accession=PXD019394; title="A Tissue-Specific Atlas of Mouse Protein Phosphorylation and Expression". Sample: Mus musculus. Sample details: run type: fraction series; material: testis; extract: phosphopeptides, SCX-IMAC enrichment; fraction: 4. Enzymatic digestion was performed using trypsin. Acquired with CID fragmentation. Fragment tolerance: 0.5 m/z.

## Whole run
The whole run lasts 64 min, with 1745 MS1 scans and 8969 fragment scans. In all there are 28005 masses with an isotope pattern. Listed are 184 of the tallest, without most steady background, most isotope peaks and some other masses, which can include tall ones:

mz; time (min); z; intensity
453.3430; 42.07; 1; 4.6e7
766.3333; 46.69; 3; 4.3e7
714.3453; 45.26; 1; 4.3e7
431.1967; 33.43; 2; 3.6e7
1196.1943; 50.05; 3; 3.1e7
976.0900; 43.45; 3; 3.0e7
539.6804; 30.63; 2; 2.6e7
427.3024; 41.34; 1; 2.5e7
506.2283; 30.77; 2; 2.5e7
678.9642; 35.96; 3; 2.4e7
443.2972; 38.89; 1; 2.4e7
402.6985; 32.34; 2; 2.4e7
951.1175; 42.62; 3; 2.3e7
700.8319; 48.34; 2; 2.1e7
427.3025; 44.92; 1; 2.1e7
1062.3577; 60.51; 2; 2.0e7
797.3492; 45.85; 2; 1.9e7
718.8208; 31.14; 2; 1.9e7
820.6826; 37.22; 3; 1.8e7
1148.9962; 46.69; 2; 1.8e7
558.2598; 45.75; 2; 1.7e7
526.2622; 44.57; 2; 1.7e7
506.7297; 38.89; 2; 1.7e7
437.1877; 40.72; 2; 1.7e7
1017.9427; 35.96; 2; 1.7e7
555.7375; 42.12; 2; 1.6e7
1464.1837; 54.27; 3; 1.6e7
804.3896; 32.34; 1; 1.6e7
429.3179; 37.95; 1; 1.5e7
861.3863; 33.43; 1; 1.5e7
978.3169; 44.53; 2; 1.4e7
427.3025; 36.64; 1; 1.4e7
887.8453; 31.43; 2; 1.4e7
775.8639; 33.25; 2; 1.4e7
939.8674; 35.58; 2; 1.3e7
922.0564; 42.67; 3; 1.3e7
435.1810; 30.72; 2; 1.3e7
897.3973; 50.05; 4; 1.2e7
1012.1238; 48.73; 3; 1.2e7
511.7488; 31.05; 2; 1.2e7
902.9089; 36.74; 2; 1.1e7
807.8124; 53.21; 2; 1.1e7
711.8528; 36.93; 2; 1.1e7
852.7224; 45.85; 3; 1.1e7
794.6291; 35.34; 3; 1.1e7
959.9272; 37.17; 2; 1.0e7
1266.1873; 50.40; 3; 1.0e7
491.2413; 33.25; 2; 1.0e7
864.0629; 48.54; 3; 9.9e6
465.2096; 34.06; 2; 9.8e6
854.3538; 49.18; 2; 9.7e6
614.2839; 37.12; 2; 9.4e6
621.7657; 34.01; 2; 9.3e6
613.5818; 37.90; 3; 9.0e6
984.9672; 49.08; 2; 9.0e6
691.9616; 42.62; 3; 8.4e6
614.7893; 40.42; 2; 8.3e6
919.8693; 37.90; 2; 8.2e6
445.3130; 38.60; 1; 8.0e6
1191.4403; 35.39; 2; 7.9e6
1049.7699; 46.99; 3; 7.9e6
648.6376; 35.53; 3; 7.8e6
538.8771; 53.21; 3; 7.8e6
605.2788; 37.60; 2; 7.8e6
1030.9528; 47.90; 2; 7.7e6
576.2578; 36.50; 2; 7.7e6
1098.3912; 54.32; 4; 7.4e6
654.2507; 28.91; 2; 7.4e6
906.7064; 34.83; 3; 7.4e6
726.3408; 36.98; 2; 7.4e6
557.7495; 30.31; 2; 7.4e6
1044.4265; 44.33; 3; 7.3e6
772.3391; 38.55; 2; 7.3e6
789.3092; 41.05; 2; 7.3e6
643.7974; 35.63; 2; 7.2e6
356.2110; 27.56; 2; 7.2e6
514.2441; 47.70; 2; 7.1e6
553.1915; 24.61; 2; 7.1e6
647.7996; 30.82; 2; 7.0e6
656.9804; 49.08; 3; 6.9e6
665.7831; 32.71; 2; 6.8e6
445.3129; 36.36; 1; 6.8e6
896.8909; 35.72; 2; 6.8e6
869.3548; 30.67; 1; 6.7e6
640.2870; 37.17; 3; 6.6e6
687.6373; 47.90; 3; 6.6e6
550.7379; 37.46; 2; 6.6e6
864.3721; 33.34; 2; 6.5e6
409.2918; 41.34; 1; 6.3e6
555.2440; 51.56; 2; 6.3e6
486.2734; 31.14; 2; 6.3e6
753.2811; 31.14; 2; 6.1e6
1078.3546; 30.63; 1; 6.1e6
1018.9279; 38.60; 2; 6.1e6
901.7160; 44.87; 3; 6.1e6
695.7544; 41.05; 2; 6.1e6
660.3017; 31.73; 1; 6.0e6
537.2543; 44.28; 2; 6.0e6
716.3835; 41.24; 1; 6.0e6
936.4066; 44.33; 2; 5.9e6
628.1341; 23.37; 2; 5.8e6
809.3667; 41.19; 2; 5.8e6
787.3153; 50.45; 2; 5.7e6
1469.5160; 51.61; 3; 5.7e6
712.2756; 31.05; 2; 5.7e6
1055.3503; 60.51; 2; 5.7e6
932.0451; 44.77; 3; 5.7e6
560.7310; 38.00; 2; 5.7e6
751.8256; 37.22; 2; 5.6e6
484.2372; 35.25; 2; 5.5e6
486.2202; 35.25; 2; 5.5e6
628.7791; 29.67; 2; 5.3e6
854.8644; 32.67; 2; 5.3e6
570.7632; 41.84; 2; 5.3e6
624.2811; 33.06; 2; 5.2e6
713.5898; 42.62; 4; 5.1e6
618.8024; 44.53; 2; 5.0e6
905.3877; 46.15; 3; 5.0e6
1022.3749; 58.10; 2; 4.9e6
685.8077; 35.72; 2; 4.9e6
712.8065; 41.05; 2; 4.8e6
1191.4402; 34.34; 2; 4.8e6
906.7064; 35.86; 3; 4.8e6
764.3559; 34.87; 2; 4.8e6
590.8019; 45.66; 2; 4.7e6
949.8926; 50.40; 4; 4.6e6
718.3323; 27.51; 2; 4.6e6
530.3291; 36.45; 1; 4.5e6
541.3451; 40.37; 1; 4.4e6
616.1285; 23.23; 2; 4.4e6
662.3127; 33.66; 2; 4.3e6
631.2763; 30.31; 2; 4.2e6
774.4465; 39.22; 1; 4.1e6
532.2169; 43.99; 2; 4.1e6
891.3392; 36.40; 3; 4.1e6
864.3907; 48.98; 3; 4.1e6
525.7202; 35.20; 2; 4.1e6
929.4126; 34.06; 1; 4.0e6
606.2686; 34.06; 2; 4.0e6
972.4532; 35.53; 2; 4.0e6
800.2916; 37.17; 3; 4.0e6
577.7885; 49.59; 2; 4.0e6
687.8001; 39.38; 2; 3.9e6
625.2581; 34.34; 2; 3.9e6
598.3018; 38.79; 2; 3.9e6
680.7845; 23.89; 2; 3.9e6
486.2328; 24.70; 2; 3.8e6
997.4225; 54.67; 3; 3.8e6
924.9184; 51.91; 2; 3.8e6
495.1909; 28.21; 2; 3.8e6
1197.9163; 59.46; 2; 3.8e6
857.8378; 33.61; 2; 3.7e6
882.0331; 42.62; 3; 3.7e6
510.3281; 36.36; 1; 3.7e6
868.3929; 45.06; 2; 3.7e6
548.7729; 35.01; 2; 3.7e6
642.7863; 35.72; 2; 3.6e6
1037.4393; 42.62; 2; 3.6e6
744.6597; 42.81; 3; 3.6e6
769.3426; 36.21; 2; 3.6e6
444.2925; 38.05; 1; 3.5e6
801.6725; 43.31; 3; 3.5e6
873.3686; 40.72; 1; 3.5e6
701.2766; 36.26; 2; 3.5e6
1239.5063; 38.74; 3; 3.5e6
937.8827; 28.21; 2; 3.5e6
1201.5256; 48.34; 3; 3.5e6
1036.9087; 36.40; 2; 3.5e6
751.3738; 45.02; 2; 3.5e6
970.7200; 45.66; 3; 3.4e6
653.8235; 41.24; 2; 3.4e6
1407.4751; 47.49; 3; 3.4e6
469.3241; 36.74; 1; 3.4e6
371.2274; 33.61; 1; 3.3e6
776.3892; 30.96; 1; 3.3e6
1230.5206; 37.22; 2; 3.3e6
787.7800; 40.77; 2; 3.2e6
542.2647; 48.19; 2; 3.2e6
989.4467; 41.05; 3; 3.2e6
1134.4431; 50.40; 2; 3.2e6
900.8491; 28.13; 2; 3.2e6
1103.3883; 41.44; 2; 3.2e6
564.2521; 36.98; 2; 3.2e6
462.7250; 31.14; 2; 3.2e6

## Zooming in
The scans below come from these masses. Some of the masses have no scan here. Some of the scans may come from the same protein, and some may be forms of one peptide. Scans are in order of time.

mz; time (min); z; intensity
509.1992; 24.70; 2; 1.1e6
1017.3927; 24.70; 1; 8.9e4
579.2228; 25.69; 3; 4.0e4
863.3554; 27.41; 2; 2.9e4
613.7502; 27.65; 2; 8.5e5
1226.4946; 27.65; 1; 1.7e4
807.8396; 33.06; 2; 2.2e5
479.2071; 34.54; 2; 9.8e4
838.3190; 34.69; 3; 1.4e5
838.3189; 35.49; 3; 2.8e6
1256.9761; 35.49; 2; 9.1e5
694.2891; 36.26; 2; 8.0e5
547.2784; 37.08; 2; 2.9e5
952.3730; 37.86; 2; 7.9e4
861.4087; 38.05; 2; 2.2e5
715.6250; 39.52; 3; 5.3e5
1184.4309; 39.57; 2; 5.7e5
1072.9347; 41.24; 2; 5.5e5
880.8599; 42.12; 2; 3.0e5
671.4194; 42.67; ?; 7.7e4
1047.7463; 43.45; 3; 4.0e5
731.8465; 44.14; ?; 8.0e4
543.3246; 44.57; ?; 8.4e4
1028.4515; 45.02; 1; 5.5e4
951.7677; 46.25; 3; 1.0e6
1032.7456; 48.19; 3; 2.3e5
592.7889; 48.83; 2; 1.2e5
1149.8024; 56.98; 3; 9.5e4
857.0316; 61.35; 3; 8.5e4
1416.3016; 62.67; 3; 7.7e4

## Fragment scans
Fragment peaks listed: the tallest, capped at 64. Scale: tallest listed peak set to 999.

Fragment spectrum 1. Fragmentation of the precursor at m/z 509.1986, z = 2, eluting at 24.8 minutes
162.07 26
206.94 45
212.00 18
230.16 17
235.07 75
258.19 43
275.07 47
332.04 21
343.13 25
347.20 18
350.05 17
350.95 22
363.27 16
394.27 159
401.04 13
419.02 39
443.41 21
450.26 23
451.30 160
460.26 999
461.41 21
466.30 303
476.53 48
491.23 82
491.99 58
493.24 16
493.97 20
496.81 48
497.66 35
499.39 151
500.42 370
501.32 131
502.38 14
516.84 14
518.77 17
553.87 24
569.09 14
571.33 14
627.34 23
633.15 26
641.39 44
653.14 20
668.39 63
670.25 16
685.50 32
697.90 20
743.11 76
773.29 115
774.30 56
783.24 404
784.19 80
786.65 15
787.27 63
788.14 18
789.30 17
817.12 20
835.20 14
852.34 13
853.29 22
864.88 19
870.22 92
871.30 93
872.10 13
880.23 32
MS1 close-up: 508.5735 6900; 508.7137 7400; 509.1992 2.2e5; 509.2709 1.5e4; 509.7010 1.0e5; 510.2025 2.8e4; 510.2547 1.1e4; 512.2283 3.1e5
Proposed sequence: FSDS[Phospho]PEQK [99%]
Source protein: Coiled-coil domain-containing protein 13 (Ccdc13, D3YV10)
Annotation: 206.94 a2; 235.07 b2; 258.19 y2-NH3; 275.07 y2; 332.04 b3-H2O; 343.13 y6-H3PO4++; 419.02 b4-H3PO4; 460.26 prec-H3PO4++; 500.42 prec-H2O++; 668.39 y5; 743.11 b6; 773.29 b7-H3PO4; 774.30 b7-H3PO4 13C; 783.24 y6; 784.19 y6 13C; 870.22 y7; 871.30 b7

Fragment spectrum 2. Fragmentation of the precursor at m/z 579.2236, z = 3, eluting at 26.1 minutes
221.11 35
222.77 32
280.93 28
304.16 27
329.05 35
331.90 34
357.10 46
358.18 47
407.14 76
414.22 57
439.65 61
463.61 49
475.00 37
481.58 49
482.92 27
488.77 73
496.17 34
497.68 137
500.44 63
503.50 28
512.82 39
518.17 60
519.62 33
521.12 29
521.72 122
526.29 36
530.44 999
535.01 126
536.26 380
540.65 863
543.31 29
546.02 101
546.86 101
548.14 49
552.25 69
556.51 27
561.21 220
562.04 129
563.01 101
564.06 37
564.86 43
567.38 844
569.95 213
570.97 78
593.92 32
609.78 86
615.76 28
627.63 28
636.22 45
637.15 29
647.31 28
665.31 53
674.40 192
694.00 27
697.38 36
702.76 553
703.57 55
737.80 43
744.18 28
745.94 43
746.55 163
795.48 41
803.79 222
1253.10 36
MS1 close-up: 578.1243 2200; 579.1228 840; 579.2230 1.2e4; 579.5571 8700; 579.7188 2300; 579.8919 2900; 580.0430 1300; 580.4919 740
Proposed sequence: [Acetyl]-SDSGEQNYGERES[Phospho]R [98%]
Source protein: Transformer-2 protein homolog beta (Tra2b, P62996)
Annotation: 304.16 a3; 488.77 y7++; 518.17 b5; 530.44 y13-H2O+++; 536.26 y13+++; 546.02 y8++; 546.86 prec-H3PO4+++; 561.21 y9-H3PO4++; 609.78 y9++; 674.40 y10++; 697.38 y12-H3PO4++; 702.76 y11++; 746.55 y12++; 803.79 y13++

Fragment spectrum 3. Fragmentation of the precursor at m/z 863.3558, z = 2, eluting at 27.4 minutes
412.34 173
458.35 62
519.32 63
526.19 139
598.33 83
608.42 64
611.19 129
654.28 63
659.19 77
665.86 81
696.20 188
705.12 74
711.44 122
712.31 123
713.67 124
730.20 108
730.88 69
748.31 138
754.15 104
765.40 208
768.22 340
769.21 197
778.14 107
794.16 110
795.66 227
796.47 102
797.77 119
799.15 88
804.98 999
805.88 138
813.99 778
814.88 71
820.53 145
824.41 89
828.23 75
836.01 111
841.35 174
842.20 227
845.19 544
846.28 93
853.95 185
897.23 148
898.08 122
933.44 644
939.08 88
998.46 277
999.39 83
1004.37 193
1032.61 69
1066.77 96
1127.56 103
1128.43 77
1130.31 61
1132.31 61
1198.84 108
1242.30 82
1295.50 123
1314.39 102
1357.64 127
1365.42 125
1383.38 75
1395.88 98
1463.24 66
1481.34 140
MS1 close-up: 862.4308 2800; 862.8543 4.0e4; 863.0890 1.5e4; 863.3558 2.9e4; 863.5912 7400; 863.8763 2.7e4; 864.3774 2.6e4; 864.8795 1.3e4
Proposed sequence: LSS[Phospho]DDETEGGQNPAPK picked at isotope +1 [65%] / LS[Phospho]SDDETEGGQNPAPK picked at isotope +1 [35%]
Localization is not certain.
Source protein: DNA excision repair protein ERCC-5 (Ercc5, P35689)
Annotation (first sequence): 412.34 y4; 526.19 y5; 598.33 b5; 654.28 y6; 711.44 y7; 730.20 b7-H3PO4; 768.22 y8; 769.21 y8 13C; 813.99 prec-H3PO4++; 828.23 b7; 853.95 prec-H2O++; 897.23 y9; 939.08 b8-H2O; 998.46 y10; 999.39 y10 13C; 1127.56 y11; 1128.43 y11 13C; 1242.30 y12; 1357.64 y13; 1383.38 b14-H3PO4; 1463.24 b14-H2O; 1481.34 b14

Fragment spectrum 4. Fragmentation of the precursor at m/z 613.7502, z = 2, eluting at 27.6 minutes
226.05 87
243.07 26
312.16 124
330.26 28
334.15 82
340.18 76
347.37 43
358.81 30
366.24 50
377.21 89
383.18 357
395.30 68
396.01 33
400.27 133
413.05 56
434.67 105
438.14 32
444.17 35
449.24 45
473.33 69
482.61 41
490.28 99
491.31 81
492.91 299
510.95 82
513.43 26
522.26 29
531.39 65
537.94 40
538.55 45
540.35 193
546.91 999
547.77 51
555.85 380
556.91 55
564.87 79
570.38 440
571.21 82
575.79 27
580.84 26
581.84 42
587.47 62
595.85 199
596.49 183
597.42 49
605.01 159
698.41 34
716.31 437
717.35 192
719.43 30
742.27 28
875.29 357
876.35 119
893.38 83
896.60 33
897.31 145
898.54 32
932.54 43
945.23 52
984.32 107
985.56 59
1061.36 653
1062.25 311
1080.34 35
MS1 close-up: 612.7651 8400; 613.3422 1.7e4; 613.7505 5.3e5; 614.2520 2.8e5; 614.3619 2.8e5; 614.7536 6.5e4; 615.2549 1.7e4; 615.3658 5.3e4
Proposed sequence: ELST[Phospho]PERGEE [99%]
Source protein: Testis-expressed protein 264 homolog (Tex264, E9Q137)
Annotation: 243.07 b2; 312.16 b3-H2O; 330.26 b3; 334.15 y3; 358.81 y6++; 400.27 y7-H3PO4++; 413.05 b4-H3PO4; 449.24 y7++; 490.28 y4; 492.91 y8++; 540.35 b9++ or y9-H2O++; 605.01 prec-H2O++; 716.31 y6; 717.35 y6 13C; 875.29 b7-H2O; 893.38 b7; 897.31 y7; 984.32 y8; 1061.36 b9-H2O; 1062.25 b9-H2O 13C; 1080.34 y9-NH3

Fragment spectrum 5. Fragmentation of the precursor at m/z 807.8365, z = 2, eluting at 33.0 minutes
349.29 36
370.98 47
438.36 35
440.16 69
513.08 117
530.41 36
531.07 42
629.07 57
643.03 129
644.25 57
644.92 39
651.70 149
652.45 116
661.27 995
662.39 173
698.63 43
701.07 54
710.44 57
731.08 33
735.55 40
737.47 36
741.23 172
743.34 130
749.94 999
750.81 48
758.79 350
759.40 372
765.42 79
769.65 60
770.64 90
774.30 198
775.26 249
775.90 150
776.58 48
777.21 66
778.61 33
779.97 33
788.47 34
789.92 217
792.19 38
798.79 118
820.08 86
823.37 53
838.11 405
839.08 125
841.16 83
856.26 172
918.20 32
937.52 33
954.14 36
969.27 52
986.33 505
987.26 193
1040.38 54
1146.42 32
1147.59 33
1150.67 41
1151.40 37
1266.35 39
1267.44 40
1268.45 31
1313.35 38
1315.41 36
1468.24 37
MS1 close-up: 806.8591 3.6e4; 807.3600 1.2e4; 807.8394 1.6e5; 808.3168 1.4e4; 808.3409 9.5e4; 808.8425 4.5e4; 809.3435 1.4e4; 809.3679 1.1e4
Proposed sequence: LTSS[Phospho]C[Carbamidomethyl]PDLPSQSDK [50%] / LTS[Phospho]SC[Carbamidomethyl]PDLPSQSDK [45%]
Localization is not certain.
Source protein: Syntaxin-17 (Stx17, Q9D0I4)
Annotation (first sequence): 370.98 b4-H3PO4; 531.07 b5-H3PO4; 629.07 b5; 651.70 y12-H3PO4++; 661.27 y6; 662.39 y6 13C; 743.34 b7-H3PO4; 758.79 prec-H3PO4++; 774.30 y7; 798.79 prec-H2O++; 823.37 b7-H2O; 841.16 b7; 856.26 b8-H3PO4; 954.14 b8; 969.27 y9-NH3; 986.33 y9; 987.26 y9 13C; 1040.38 b10-H3PO4; 1146.42 y10; 1266.35 b11; 1313.35 y11

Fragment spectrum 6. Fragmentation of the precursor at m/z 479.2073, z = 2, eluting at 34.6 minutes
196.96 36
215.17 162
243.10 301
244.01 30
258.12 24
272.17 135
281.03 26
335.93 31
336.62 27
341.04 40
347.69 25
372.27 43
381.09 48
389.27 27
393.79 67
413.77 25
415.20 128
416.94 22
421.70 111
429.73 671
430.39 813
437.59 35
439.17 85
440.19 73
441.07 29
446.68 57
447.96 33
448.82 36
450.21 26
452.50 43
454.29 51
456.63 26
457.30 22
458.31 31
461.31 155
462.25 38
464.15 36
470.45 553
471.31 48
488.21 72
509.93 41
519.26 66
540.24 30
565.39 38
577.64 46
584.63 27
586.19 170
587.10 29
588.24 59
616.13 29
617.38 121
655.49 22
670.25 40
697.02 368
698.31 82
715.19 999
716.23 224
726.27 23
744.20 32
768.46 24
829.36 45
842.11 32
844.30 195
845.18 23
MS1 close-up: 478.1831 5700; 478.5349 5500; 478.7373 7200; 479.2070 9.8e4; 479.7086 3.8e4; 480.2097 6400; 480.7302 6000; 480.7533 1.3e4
Proposed sequence: IEEFS[Phospho]PR [80%] / LEEFS[Phospho]PR [5%]
Mass alone cannot separate the I and L versions.
Source protein: Transcription factor 20 (Tcf20, Q9EPQ8) (or a close relative)
Annotation (first sequence): 215.17 a2; 243.10 b2; 272.17 y2; 372.27 b3; 430.39 prec-H3PO4++; 439.17 y3; 470.45 prec-H2O++; 488.21 y4-H3PO4; 519.26 b4; 586.19 y4; 587.10 y4 13C; 588.24 b5-H3PO4; 617.38 y5-H3PO4; 698.31 y5-NH3; 715.19 y5; 716.23 y5 13C; 844.30 y6; 845.18 y6 13C

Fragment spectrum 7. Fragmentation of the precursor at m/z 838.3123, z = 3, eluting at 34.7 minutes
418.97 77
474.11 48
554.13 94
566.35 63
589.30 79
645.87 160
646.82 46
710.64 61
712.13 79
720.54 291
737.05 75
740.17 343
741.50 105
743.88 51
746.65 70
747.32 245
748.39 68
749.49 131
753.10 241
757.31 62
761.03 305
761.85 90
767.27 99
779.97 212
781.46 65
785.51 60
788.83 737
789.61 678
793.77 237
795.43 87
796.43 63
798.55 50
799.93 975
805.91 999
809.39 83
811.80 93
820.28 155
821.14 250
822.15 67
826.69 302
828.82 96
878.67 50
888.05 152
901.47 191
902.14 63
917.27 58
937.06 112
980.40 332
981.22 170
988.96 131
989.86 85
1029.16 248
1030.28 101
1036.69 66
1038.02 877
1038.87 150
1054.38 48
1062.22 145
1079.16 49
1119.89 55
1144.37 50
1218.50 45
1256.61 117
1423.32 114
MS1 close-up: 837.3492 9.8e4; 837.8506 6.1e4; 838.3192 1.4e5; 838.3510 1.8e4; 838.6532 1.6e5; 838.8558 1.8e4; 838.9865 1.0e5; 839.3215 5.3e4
Proposed sequence: AS[Phospho]SIDSAS[Phospho]NTELQTHDMSSDEK [25%] / AS[Phospho]SIDSASNTELQTHDMS[Phospho]SDEK [15%] / AS[Phospho]SIDSASNTELQTHDMSS[Phospho]DEK [15%] / ASS[Phospho]IDSAS[Phospho]NTELQTHDMSSDEK [10%]
Localization is not certain.
Source protein: Lipopolysaccharide-responsive and beige-like anchor protein (Lrba, Q9ESE1), if the peptide is right
Annotation (first sequence): 474.11 y12+++; 554.13 b5; 589.30 y10++; 645.87 y11++; 710.64 y12++; 712.13 b7; 761.03 y13++; 781.46 b8-H3PO4; 805.91 prec-H3PO4+++; 888.05 y16-H3PO4++; 901.47 y15++; 937.06 y16++; 980.40 y17++; 988.96 y18-H3PO4++; 1038.02 y18++; 1062.22 b19++

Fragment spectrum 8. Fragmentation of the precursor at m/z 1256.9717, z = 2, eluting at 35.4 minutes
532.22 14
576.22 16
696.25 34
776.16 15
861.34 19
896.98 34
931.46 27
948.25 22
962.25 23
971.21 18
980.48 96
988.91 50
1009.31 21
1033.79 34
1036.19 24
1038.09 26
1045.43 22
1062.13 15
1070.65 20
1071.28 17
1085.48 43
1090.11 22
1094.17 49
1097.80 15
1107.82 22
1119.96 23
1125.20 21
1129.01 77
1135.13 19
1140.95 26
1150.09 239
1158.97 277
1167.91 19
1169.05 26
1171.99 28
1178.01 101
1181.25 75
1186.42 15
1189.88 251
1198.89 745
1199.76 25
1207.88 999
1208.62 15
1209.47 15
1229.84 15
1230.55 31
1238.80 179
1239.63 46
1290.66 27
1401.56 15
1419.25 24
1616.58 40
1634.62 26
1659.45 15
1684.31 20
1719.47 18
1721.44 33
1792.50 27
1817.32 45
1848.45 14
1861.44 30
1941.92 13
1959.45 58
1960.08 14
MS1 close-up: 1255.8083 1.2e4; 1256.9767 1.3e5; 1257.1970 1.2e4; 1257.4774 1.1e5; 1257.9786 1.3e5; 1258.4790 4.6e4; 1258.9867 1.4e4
Proposed sequence: ASS[Phospho]IDS[Phospho]ASNTELQTHDMSSDEK [90%] / AS[Phospho]SIDS[Phospho]ASNTELQTHDMSSDEK [5%]
Localization is not certain.
Source protein: Lipopolysaccharide-responsive and beige-like anchor protein (Lrba, Q9ESE1)
Annotation (first sequence): 696.25 y6; 896.98 y16++; 948.25 y8; 980.48 y17++; 988.91 y18-H3PO4++; 1045.43 y19-H3PO4++; 1125.20 b11-H3PO4; 1178.01 y20++; 1207.88 prec-H3PO4++; 1419.25 y12; 1616.58 y14-H2O; 1634.62 y14; 1684.31 b15-H2O; 1719.47 b16-H3PO4; 1721.44 y15; 1792.50 y16; 1817.32 b16; 1861.44 y17-H3PO4; 1959.45 y17

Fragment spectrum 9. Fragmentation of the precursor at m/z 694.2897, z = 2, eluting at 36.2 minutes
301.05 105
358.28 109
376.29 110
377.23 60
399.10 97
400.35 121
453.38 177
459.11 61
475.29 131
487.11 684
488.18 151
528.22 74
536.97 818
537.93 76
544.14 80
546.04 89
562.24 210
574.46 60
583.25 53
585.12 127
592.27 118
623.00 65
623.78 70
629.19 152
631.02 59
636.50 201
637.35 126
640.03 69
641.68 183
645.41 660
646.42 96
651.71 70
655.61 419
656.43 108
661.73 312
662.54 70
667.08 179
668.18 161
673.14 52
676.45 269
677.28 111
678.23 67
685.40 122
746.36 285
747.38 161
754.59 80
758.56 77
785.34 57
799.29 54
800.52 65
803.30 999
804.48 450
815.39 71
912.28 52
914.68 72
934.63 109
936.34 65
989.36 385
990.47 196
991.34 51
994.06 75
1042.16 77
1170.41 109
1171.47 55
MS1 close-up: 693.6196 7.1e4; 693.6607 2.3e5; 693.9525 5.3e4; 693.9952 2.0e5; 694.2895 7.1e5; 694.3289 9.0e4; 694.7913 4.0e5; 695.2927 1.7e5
Proposed sequence: GC[Carbamidomethyl]T[Phospho]WGPSSVQTK [99%]
Source protein: Mitogen-activated protein kinase kinase kinase 21 (Map3k21, Q8VDG6)
Annotation: 301.05 b3-H3PO4; 376.29 y3; 399.10 b3; 475.29 y4; 487.11 b4-H3PO4; 488.18 b4-H3PO4 13C; 536.97 y10-H3PO4++; 544.14 b5-H3PO4; 562.24 y5; 585.12 b4; 645.41 prec-H3PO4++; 685.40 prec-H2O++; 746.36 y7; 747.38 y7 13C; 785.34 y8-H2O; 803.30 y8; 804.48 y8 13C; 815.39 b8-H3PO4; 989.36 y9; 990.47 y9 13C; 1170.41 y10; 1171.47 y10 13C

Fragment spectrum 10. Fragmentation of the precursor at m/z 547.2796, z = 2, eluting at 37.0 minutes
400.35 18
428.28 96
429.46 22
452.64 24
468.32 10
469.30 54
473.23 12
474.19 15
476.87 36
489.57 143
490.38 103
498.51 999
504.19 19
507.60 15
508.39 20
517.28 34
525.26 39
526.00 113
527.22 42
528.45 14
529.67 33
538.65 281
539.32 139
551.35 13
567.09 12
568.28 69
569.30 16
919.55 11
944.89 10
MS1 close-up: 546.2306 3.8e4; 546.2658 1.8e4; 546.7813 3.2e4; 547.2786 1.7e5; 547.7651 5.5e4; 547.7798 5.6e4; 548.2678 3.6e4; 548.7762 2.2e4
Proposed sequence: unassigned

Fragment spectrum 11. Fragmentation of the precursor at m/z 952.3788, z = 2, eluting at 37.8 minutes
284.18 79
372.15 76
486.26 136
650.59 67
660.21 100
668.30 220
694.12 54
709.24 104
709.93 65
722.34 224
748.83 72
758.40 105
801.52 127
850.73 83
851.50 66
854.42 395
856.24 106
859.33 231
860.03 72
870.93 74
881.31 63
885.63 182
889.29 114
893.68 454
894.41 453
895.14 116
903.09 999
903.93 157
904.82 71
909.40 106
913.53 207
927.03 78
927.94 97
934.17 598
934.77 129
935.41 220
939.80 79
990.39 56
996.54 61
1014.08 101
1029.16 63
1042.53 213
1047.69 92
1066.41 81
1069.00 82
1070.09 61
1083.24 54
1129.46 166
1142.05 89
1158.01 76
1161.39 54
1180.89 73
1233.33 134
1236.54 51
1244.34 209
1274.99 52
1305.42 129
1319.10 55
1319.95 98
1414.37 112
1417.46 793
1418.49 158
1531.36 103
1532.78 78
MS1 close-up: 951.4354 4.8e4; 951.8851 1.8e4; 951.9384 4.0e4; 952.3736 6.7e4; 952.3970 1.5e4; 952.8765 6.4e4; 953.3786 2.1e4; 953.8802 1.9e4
Proposed sequence: EC[Carbamidomethyl]LSGLDSNEMS[Phospho]PQEK [90%] / NAWNPSGEGTS[Phospho]PGETYR picked at isotope +1 [5%]
More than one peptide fits the precursor and some of the fragments.
Source protein: HEAT repeat-containing protein 3 (Heatr3, Q8BQM4)
Annotation (first sequence): 660.21 b6; 668.30 y5; 903.09 prec-H3PO4++; 1042.53 y8; 1129.46 y9; 1236.54 b11; 1244.34 y10; 1305.42 b12-H3PO4; 1414.37 y12

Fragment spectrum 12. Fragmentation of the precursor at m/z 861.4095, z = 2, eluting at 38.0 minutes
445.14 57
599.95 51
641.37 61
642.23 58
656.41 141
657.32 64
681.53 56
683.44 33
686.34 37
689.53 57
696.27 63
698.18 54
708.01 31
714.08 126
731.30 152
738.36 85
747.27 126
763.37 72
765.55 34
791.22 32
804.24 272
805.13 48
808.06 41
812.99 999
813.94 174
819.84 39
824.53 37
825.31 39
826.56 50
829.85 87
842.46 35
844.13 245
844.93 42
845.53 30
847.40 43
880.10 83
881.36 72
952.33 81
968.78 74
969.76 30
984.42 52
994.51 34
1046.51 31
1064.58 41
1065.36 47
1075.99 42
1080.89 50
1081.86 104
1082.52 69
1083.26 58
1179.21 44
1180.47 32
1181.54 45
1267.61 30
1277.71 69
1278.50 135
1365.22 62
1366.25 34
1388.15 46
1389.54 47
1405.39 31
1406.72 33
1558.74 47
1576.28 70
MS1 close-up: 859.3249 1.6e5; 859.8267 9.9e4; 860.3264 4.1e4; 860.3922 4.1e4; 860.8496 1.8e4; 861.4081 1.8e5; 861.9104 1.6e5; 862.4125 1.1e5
Proposed sequence: TQQSPVSNGS[Phospho]PELGIK [99%]
Source protein: ETS-related transcription factor Elf-2 (Elf2, Q9JHC9)
Annotation: 445.14 b4; 641.37 b6; 656.41 y6; 657.32 y6 13C; 747.27 y14++; 824.53 b8-H2O; 825.31 b8-NH3; 842.46 b8; 881.36 b9-H2O; 994.51 y9; 1064.58 y10-NH3; 1065.36 b11-H3PO4; 1082.52 y11-H3PO4; 1180.47 y11; 1277.71 y12; 1558.74 b15-NH3

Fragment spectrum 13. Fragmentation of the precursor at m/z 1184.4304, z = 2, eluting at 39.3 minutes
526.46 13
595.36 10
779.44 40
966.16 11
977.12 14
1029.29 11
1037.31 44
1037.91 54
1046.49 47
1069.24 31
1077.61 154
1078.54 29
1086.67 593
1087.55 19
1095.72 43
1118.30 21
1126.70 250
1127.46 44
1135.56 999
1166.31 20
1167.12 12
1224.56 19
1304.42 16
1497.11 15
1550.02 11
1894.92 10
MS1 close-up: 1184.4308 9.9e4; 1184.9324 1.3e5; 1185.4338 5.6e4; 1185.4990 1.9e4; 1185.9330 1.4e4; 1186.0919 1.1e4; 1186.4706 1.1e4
Proposed sequence: SRVNS[Phospho]S[Phospho]GES[Phospho]GGESDEFLQSR [25%] / S[Phospho]RVNSS[Phospho]GES[Phospho]GGESDEFLQSR [20%] / S[Phospho]RVNS[Phospho]SGES[Phospho]GGESDEFLQSR [10%] / SRVNS[Phospho]S[Phospho]GESGGES[Phospho]DEFLQSR [5%]
Localization is not certain.
Source protein: Eukaryotic translation initiation factor 5B (Eif5b, Q05D44), if the peptide is right
Annotation (first sequence): 779.44 y6; 1046.49 b9-H3PO4; 1135.56 prec-H3PO4++

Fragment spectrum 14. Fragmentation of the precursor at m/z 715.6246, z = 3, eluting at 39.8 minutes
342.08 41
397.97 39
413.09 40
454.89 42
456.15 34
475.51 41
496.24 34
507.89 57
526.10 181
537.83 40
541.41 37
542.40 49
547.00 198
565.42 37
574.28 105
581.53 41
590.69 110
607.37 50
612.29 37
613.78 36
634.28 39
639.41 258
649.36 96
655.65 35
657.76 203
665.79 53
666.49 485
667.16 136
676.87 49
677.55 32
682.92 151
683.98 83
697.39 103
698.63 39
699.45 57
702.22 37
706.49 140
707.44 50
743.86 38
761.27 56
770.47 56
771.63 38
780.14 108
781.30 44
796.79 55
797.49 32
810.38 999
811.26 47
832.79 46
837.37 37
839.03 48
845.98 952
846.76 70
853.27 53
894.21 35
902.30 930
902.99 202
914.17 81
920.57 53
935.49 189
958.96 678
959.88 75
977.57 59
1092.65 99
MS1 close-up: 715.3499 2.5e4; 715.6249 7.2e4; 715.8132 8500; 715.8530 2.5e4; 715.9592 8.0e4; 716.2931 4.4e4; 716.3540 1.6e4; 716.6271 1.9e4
Proposed sequence: DIILAPES[Phospho]C[Carbamidomethyl]EGS[Phospho]PSSAHSK [20%] / DIILAPESC[Carbamidomethyl]EGS[Phospho]PSSAHS[Phospho]K [15%] / DIILAPES[Phospho]C[Carbamidomethyl]EGSPSSAHS[Phospho]K [10%] / DIILAPESC[Carbamidomethyl]EGS[Phospho]PSS[Phospho]AHSK [10%]
Localization is not certain.
Source protein: Lethal(2) giant larvae protein homolog 1 (Llgl1, Q80Y17), if the peptide is right
Annotation (first sequence): 342.08 b3; 526.10 b5; 613.78 y11++; 682.92 prec-H3PO4+++; 697.39 y12++; 796.79 y15-H3PO4++; 810.38 y14++; 839.03 b16-H3PO4++; 845.98 y15++; 902.30 y16++; 958.96 y17++

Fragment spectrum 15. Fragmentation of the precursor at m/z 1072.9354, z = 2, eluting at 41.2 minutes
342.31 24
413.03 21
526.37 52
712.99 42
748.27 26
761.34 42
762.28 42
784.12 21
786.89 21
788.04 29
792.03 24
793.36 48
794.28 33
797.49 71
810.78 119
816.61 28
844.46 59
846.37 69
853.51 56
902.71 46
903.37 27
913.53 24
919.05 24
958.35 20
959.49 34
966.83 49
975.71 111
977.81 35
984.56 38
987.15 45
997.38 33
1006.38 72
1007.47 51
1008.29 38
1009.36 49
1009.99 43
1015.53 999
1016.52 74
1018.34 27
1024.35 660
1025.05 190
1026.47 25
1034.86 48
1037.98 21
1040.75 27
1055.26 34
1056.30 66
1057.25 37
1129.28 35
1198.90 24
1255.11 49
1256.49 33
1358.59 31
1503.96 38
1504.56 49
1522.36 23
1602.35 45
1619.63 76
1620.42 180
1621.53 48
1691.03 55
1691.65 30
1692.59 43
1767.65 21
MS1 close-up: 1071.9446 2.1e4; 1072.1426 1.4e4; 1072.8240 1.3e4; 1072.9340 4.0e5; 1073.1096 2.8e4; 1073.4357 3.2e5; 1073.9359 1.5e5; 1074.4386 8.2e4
Proposed sequence: DIILAPESC[Carbamidomethyl]EGS[Phospho]PSSAHS[Phospho]K [30%] / DIILAPESC[Carbamidomethyl]EGS[Phospho]PSS[Phospho]AHSK [25%] / DIILAPESC[Carbamidomethyl]EGS[Phospho]PS[Phospho]SAHSK [15%] / DIILAPES[Phospho]C[Carbamidomethyl]EGSPSSAHS[Phospho]K [5%]
Localization is not certain.
Source protein: Lethal(2) giant larvae protein homolog 1 (Llgl1, Q80Y17), if the peptide is right
Annotation (first sequence): 342.31 b3; 526.37 b5; 712.99 y13-H3PO4++; 793.36 y7; 853.51 y16-H3PO4++; 1015.53 y18++; 1024.35 prec-H3PO4++; 1504.56 y13-H2O; 1619.63 y14

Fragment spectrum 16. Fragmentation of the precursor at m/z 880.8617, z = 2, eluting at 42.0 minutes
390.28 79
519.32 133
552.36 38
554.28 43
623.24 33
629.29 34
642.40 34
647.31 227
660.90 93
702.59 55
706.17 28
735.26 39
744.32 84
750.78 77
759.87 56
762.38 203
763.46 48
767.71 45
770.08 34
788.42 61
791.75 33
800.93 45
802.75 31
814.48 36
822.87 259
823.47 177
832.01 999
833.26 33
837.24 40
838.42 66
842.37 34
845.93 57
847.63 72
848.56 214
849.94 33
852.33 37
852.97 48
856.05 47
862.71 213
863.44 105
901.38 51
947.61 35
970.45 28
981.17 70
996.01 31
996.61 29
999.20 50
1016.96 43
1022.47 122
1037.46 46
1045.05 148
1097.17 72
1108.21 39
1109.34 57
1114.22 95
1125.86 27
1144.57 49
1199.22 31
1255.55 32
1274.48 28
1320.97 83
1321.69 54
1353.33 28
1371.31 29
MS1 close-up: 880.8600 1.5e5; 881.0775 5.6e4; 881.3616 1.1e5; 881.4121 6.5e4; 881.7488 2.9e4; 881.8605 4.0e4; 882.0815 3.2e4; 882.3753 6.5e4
Proposed sequence: GSES[Phospho]PNSFLDQESQR [98%]
Source protein: Connector enhancer of kinase suppressor of ras 3 (Cnksr3, Q8BMA3)
Annotation: 390.28 y3; 519.32 y4; 554.28 b6-H3PO4; 629.29 y5-H2O; 647.31 y5; 660.90 y11++; 744.32 y6-H2O or y12++; 762.38 y6; 763.46 y6 13C; 788.42 b8-H3PO4; 832.01 prec-H3PO4++; 901.38 b9-H3PO4; 1022.47 y8; 1114.22 b10; 1144.57 b11-H3PO4

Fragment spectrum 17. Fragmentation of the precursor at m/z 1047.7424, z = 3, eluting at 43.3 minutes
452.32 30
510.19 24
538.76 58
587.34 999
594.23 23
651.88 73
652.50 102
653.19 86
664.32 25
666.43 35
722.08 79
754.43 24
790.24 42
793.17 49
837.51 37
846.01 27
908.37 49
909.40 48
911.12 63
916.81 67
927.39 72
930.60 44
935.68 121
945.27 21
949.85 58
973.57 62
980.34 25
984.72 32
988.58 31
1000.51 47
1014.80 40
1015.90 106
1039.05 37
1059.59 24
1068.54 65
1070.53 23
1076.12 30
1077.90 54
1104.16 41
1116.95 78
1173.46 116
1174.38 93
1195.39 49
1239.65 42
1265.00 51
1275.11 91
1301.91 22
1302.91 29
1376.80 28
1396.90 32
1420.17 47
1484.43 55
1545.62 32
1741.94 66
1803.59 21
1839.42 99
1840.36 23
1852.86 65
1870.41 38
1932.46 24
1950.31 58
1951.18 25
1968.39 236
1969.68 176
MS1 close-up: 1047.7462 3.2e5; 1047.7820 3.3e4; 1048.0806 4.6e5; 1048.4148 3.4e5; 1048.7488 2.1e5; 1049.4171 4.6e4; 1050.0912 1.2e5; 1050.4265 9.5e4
Proposed sequence: NYAGEEEEEGSGS[Phospho]SEGFEPPAADGQFSGAR [45%] / NYAGEEEEEGSGSS[Phospho]EGFEPPAADGQFSGAR [45%]
Localization is not certain.
Source protein: Y-box-binding protein 3 (Ybx3, Q9JKB3)
Annotation (first sequence): 538.76 y11++; 587.34 y12++; 722.08 y7; 793.17 b7; 908.37 y9; 911.12 b17-H2O++; 935.68 b18-H3PO4++; 945.27 y18++; 1076.12 y11; 1173.46 y12; 1174.38 y12 13C; 1195.39 b11; 1239.65 y24++; 1302.91 b25++; 1396.90 y27++; 1839.42 b17; 1840.36 b17 13C; 1870.41 b18-H3PO4; 1968.39 b18

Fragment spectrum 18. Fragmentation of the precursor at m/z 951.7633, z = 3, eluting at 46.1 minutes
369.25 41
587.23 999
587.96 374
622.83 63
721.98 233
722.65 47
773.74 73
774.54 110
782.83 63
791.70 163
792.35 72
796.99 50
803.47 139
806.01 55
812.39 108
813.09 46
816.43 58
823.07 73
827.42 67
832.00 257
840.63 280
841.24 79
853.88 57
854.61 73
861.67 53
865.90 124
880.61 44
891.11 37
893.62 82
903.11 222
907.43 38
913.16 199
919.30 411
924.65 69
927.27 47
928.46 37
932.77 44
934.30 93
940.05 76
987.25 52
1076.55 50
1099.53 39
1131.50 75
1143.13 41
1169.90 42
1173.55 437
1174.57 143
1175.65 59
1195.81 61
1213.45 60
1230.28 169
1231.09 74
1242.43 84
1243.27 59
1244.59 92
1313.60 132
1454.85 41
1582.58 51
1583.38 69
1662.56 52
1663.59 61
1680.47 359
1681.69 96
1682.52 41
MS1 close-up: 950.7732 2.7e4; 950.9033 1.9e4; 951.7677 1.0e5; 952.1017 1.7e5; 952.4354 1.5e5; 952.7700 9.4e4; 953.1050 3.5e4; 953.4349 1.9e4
Proposed sequence: S[Phospho]PLLSASHSGNVT[Phospho]PTAPPYLQESSPR [45%] / SPLLS[Phospho]ASHSGNVT[Phospho]PTAPPYLQESSPR [15%] / SPLLSAS[Phospho]HSGNVT[Phospho]PTAPPYLQESSPR [15%] / SPLLSASHS[Phospho]GNVT[Phospho]PTAPPYLQESSPR [15%]
Localization is not certain.
Source protein: Type 2 phosphatidylinositol 4,5-bisphosphate 4-phosphatase (Pip4p2, Q9CZX7)
Annotation (first sequence): 587.23 y10++; 622.83 y11++; 721.98 y13++; 791.70 b16-H3PO4++; 803.47 y14-H2O++; 812.39 y14++; 813.09 y15-H3PO4++; 816.43 y7; 832.00 b16-H2O++; 840.63 b17-H3PO4++ or b16++; 919.30 prec-H3PO4+++; 1076.55 y9; 1173.55 y10; 1174.57 y10 13C; 1213.45 b12-NH3; 1230.28 b12 or y23-NH3++; 1242.43 b24-H3PO4++; 1244.59 y11; 1313.60 b13-H3PO4; 1582.58 b16-H3PO4; 1662.56 b16-H2O; 1663.59 b16-NH3; 1680.47 b16

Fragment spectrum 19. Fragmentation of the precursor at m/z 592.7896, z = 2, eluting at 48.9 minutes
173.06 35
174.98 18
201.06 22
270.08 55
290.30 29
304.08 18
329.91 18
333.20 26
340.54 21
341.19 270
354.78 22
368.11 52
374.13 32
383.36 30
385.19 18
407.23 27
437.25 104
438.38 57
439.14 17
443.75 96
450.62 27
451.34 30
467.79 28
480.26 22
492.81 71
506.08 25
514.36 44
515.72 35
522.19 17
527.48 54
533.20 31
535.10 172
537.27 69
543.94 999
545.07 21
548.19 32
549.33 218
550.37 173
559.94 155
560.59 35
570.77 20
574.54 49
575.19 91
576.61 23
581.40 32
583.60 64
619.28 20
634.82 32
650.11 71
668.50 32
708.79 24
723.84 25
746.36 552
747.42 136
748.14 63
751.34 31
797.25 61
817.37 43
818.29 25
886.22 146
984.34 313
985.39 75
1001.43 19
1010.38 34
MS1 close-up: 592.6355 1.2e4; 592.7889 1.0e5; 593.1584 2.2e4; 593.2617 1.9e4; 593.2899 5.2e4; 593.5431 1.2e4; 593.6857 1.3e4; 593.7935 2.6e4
Proposed sequence: SIS[Phospho]APVIFDR [99%]
Source protein: Sorting nexin-2 (Snx2, Q9CWK8)
Annotation: 173.06 a2; 201.06 b2; 270.08 b3-H3PO4; 290.30 y2; 341.19 b4-H3PO4; 368.11 b3; 437.25 y3; 443.75 y8-H3PO4++; 533.20 y4-NH3; 537.27 b6-H3PO4; 543.94 prec-H3PO4++; 549.33 y9++; 746.36 y6; 747.42 y6 13C; 797.25 b8-H3PO4; 817.37 y7; 818.29 y7 13C; 886.22 y8-H3PO4; 984.34 y8; 985.39 y8 13C; 1010.38 b9

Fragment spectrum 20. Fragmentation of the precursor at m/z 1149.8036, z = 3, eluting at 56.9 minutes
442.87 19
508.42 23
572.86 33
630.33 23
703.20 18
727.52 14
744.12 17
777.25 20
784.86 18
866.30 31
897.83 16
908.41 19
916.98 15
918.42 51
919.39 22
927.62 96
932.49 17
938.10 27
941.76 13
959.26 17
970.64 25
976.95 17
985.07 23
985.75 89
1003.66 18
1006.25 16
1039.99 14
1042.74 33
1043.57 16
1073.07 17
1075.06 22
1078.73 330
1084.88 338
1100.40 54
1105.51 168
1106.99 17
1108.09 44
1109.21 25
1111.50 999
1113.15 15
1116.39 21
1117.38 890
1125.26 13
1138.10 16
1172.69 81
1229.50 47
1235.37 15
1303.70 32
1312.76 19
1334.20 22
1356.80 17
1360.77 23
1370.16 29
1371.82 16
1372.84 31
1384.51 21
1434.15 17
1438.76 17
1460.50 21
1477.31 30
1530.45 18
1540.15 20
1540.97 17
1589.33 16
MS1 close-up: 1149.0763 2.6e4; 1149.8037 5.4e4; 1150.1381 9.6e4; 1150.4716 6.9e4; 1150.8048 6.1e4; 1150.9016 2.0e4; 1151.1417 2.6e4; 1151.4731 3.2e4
Proposed sequence: [Gln->pyro-Glu]-QLS[Phospho]ESESS[Phospho]LEMDDERYFNEMSAQGLRPR [25%] / [Gln->pyro-Glu]-QLSES[Phospho]ESS[Phospho]LEMDDERYFNEMSAQGLRPR [15%] / [Gln->pyro-Glu]-QLS[Phospho]ESES[Phospho]SLEMDDERYFNEMSAQGLRPR [15%] / [Gln->pyro-Glu]-QLSESES[Phospho]S[Phospho]LEMDDERYFNEMSAQGLRPR [10%]
Localization is not certain.
Source protein: Coiled-coil domain-containing protein 6 (Ccdc6, D3YZP9), if the peptide is right
Annotation (first sequence): 508.42 y9++; 572.86 y10++; 918.42 y15-H2O++; 927.62 y15++; 985.07 y16++; 1108.09 y18++; 1117.38 prec-H3PO4+++; 1172.69 y19++; 1303.70 y21-H2O++

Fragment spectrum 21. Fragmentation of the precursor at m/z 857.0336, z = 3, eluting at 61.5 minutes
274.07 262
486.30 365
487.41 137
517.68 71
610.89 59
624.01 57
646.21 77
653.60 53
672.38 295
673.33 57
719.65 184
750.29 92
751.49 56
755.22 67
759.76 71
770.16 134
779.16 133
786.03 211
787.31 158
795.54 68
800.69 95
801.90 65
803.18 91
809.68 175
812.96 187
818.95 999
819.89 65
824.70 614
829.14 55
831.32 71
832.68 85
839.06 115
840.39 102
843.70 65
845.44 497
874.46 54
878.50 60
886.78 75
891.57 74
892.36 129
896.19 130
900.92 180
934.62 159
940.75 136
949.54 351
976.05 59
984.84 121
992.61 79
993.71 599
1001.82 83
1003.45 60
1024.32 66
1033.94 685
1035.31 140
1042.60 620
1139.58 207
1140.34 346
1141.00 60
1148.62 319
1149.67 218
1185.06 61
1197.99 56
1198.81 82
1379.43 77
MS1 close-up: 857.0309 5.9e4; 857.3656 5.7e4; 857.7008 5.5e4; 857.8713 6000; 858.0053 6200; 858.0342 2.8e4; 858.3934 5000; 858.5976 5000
Proposed sequence: SSARS[Phospho]PLS[Phospho]PFDTETFNWPDVR [40%] / SSARSPLS[Phospho]PFDT[Phospho]ETFNWPDVR [10%] / SSARS[Phospho]PLSPFDT[Phospho]ETFNWPDVR [10%] / SS[Phospho]ARSPLS[Phospho]PFDTETFNWPDVR [10%]
Localization is not certain.
Source protein: Pleckstrin homology domain-containing family G member 3 (Plekhg3, Q4VAC9), if the peptide is right
Annotation (first sequence): 274.07 y2; 486.30 y4; 487.41 y4 13C; 517.68 y8++; 672.38 y5; 673.33 y5 13C; 719.65 b13-H3PO4++; 770.16 b14-H3PO4++; 779.16 b7; 809.68 b14-H2O++; 818.95 b14++; 824.70 prec-H3PO4+++; 843.70 b15-H3PO4++; 892.36 b15++; 896.19 y14++; 940.75 b16-H2O++ or b16-NH3++; 949.54 b16++; 993.71 b17-H3PO4++; 1042.60 b17++; 1139.58 b19-H2O++; 1148.62 b19++; 1379.43 y11

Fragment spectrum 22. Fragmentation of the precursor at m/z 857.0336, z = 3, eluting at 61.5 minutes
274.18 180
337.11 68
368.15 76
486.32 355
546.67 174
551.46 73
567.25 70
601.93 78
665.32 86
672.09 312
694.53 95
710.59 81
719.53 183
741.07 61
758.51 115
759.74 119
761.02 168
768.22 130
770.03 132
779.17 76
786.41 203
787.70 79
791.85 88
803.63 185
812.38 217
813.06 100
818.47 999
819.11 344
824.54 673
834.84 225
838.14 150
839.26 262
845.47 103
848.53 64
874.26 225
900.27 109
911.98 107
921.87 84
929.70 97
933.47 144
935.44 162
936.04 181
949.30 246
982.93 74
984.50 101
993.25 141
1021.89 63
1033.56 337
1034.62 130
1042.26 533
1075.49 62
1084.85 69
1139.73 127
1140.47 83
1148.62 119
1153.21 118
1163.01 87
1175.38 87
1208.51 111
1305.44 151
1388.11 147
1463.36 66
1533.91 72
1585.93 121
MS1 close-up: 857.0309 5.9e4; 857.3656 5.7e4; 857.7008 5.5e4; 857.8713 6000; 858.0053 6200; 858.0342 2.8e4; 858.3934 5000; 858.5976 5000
Proposed sequence: SSARS[Phospho]PLS[Phospho]PFDTETFNWPDVR [50%] / SS[Phospho]ARSPLS[Phospho]PFDTETFNWPDVR [10%] / S[Phospho]SARSPLS[Phospho]PFDTETFNWPDVR [10%] / S[Phospho]SARS[Phospho]PLSPFDTETFNWPDVR [10%]
Localization is not certain.
Source protein: Pleckstrin homology domain-containing family G member 3 (Plekhg3, Q4VAC9)
Annotation (first sequence): 274.18 y2; 486.32 y4; 546.67 b10-H3PO4++; 719.53 b13-H3PO4++; 768.22 b13++; 770.03 b14-H3PO4++; 786.41 y6; 812.38 y13++; 819.11 b14++; 824.54 prec-H3PO4+++; 848.53 b8-H3PO4; 900.27 b16-H3PO4++; 933.47 y7; 949.30 b16++; 1033.56 b17-H2O++; 1042.26 b17++ or b18-H3PO4++; 1075.49 y17-H2O++; 1084.85 y17++; 1148.62 b19++; 1305.44 b11

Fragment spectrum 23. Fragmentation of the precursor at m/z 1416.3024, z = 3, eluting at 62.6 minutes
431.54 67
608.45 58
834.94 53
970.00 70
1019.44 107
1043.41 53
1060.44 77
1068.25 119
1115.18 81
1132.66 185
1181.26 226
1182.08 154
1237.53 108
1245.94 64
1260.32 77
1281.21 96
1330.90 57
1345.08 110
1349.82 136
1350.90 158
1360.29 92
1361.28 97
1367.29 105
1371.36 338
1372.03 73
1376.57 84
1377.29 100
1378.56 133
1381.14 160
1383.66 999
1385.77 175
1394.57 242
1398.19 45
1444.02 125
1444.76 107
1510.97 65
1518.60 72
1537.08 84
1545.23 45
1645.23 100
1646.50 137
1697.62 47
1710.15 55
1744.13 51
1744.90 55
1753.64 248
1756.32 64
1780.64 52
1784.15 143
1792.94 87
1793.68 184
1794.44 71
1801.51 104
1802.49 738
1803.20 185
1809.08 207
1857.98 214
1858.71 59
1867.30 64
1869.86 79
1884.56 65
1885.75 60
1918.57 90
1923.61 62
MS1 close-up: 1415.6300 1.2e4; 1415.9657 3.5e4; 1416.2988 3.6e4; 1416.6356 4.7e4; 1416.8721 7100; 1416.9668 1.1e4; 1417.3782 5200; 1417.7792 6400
Proposed sequence: SISLLEPSESESTPEAGGLPEVFS[Phospho]S[Phospho]DEEPLHPFSQ[Deamidated]LSR picked at isotope +1 [25%] / SISLLEPSESESTPEAGGLPEVFS[Phospho]SDEEPLHPFSQLS[Phospho]R picked at isotope +2 [20%] / SISLLEPSESESTPEAGGLPEVFS[Phospho]SDEEPLHPFS[Phospho]QLSR picked at isotope +2 [15%] / SISLLEPSESESTPEAGGLPEVFSS[Phospho]DEEPLHPFSQLS[Phospho]R picked at isotope +2 [10%]
Source protein: Protein phosphatase Slingshot homolog 3 (Ssh3, Q8K330), if the peptide is right
Annotation (first sequence): 970.00 y16-H3PO4++; 1043.41 b10; 1132.66 y19-H3PO4++; 1181.26 y19++; 1245.94 y22-H3PO4++; 1330.90 y23++; 1383.66 prec-H3PO4+++; 1394.57 b26-H2O++ or y25-H3PO4++; 1444.02 y25++; 1710.15 y30++; 1753.64 y31++ or y32-H3PO4++; 1802.49 y32++; 1857.98 y33-H2O++; 1923.61 y34++

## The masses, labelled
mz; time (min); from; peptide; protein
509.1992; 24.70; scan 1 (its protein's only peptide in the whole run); FSDS[Phospho]PEQK; Ccdc13 (rests on one peptide)
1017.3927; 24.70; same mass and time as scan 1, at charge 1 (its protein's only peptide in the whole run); FSDS[Phospho]PEQK; Ccdc13 (rests on one peptide)
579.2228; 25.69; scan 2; [Acetyl]-SDSGEQNYGERES[Phospho]R; Tra2b
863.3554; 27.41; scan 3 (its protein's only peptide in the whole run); LSS[Phospho]DDETEGGQNPAPK picked at isotope +1 (site uncertain); Ercc5 (rests on one peptide)
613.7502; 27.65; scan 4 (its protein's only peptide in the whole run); ELST[Phospho]PERGEE; Tex264 (rests on one peptide)
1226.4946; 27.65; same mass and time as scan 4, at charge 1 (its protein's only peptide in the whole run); ELST[Phospho]PERGEE; Tex264 (rests on one peptide)
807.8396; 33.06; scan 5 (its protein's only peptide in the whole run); LTSS[Phospho]C[Carbamidomethyl]PDLPSQSDK (site uncertain); Stx17 (rests on one peptide)
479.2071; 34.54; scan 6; IEEFS[Phospho]PR (I or L uncertain); Tcf20 (or a close relative)
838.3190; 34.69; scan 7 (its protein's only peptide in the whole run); AS[Phospho]SIDSAS[Phospho]NTELQTHDMSSDEK (only a guess); Lrba, if the peptide is right (rests on one peptide)
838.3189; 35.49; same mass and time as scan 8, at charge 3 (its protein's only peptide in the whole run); ASS[Phospho]IDS[Phospho]ASNTELQTHDMSSDEK (site uncertain); Lrba (rests on one peptide)
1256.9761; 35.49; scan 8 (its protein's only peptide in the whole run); ASS[Phospho]IDS[Phospho]ASNTELQTHDMSSDEK (site uncertain); Lrba (rests on one peptide)
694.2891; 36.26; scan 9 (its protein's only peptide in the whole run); GC[Carbamidomethyl]T[Phospho]WGPSSVQTK; Map3k21 (rests on one peptide)
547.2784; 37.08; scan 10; unknown; -
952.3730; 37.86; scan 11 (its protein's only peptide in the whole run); EC[Carbamidomethyl]LSGLDSNEMS[Phospho]PQEK; Heatr3 (rests on one peptide)
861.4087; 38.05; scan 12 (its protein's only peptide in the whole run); TQQSPVSNGS[Phospho]PELGIK; Elf2 (rests on one peptide)
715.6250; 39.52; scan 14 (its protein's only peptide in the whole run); DIILAPES[Phospho]C[Carbamidomethyl]EGS[Phospho]PSSAHSK (only a guess); Llgl1, if the peptide is right (rests on one peptide)
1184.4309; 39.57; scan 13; SRVNS[Phospho]S[Phospho]GES[Phospho]GGESDEFLQSR (only a guess); Eif5b, if the peptide is right
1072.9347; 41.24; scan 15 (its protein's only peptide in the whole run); DIILAPESC[Carbamidomethyl]EGS[Phospho]PSSAHS[Phospho]K (only a guess); Llgl1, if the peptide is right (rests on one peptide)
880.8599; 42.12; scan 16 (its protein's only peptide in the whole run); GSES[Phospho]PNSFLDQESQR; Cnksr3 (rests on one peptide)
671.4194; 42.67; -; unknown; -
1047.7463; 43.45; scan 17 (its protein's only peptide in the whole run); NYAGEEEEEGSGS[Phospho]SEGFEPPAADGQFSGAR (site uncertain); Ybx3 (rests on one peptide)
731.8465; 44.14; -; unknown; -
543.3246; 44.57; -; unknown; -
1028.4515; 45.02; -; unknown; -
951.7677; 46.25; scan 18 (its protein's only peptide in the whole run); S[Phospho]PLLSASHSGNVT[Phospho]PTAPPYLQESSPR (site uncertain); Pip4p2 (rests on one peptide)
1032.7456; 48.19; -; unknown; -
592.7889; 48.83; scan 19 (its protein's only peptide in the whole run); SIS[Phospho]APVIFDR; Snx2 (rests on one peptide)
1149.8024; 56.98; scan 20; [Gln->pyro-Glu]-QLS[Phospho]ESESS[Phospho]LEMDDERYFNEMSAQGLRPR (only a guess); Ccdc6, if the peptide is right
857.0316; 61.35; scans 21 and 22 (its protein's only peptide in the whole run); SSARS[Phospho]PLS[Phospho]PFDTETFNWPDVR (site uncertain); Plekhg3 (rests on one peptide)
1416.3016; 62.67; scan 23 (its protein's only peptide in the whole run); SISLLEPSESESTPEAGGLPEVFS[Phospho]S[Phospho]DEEPLHPFSQ[Deamidated]LSR picked at isotope +1 (only a guess); Ssh3, if the peptide is right (rests on one peptide)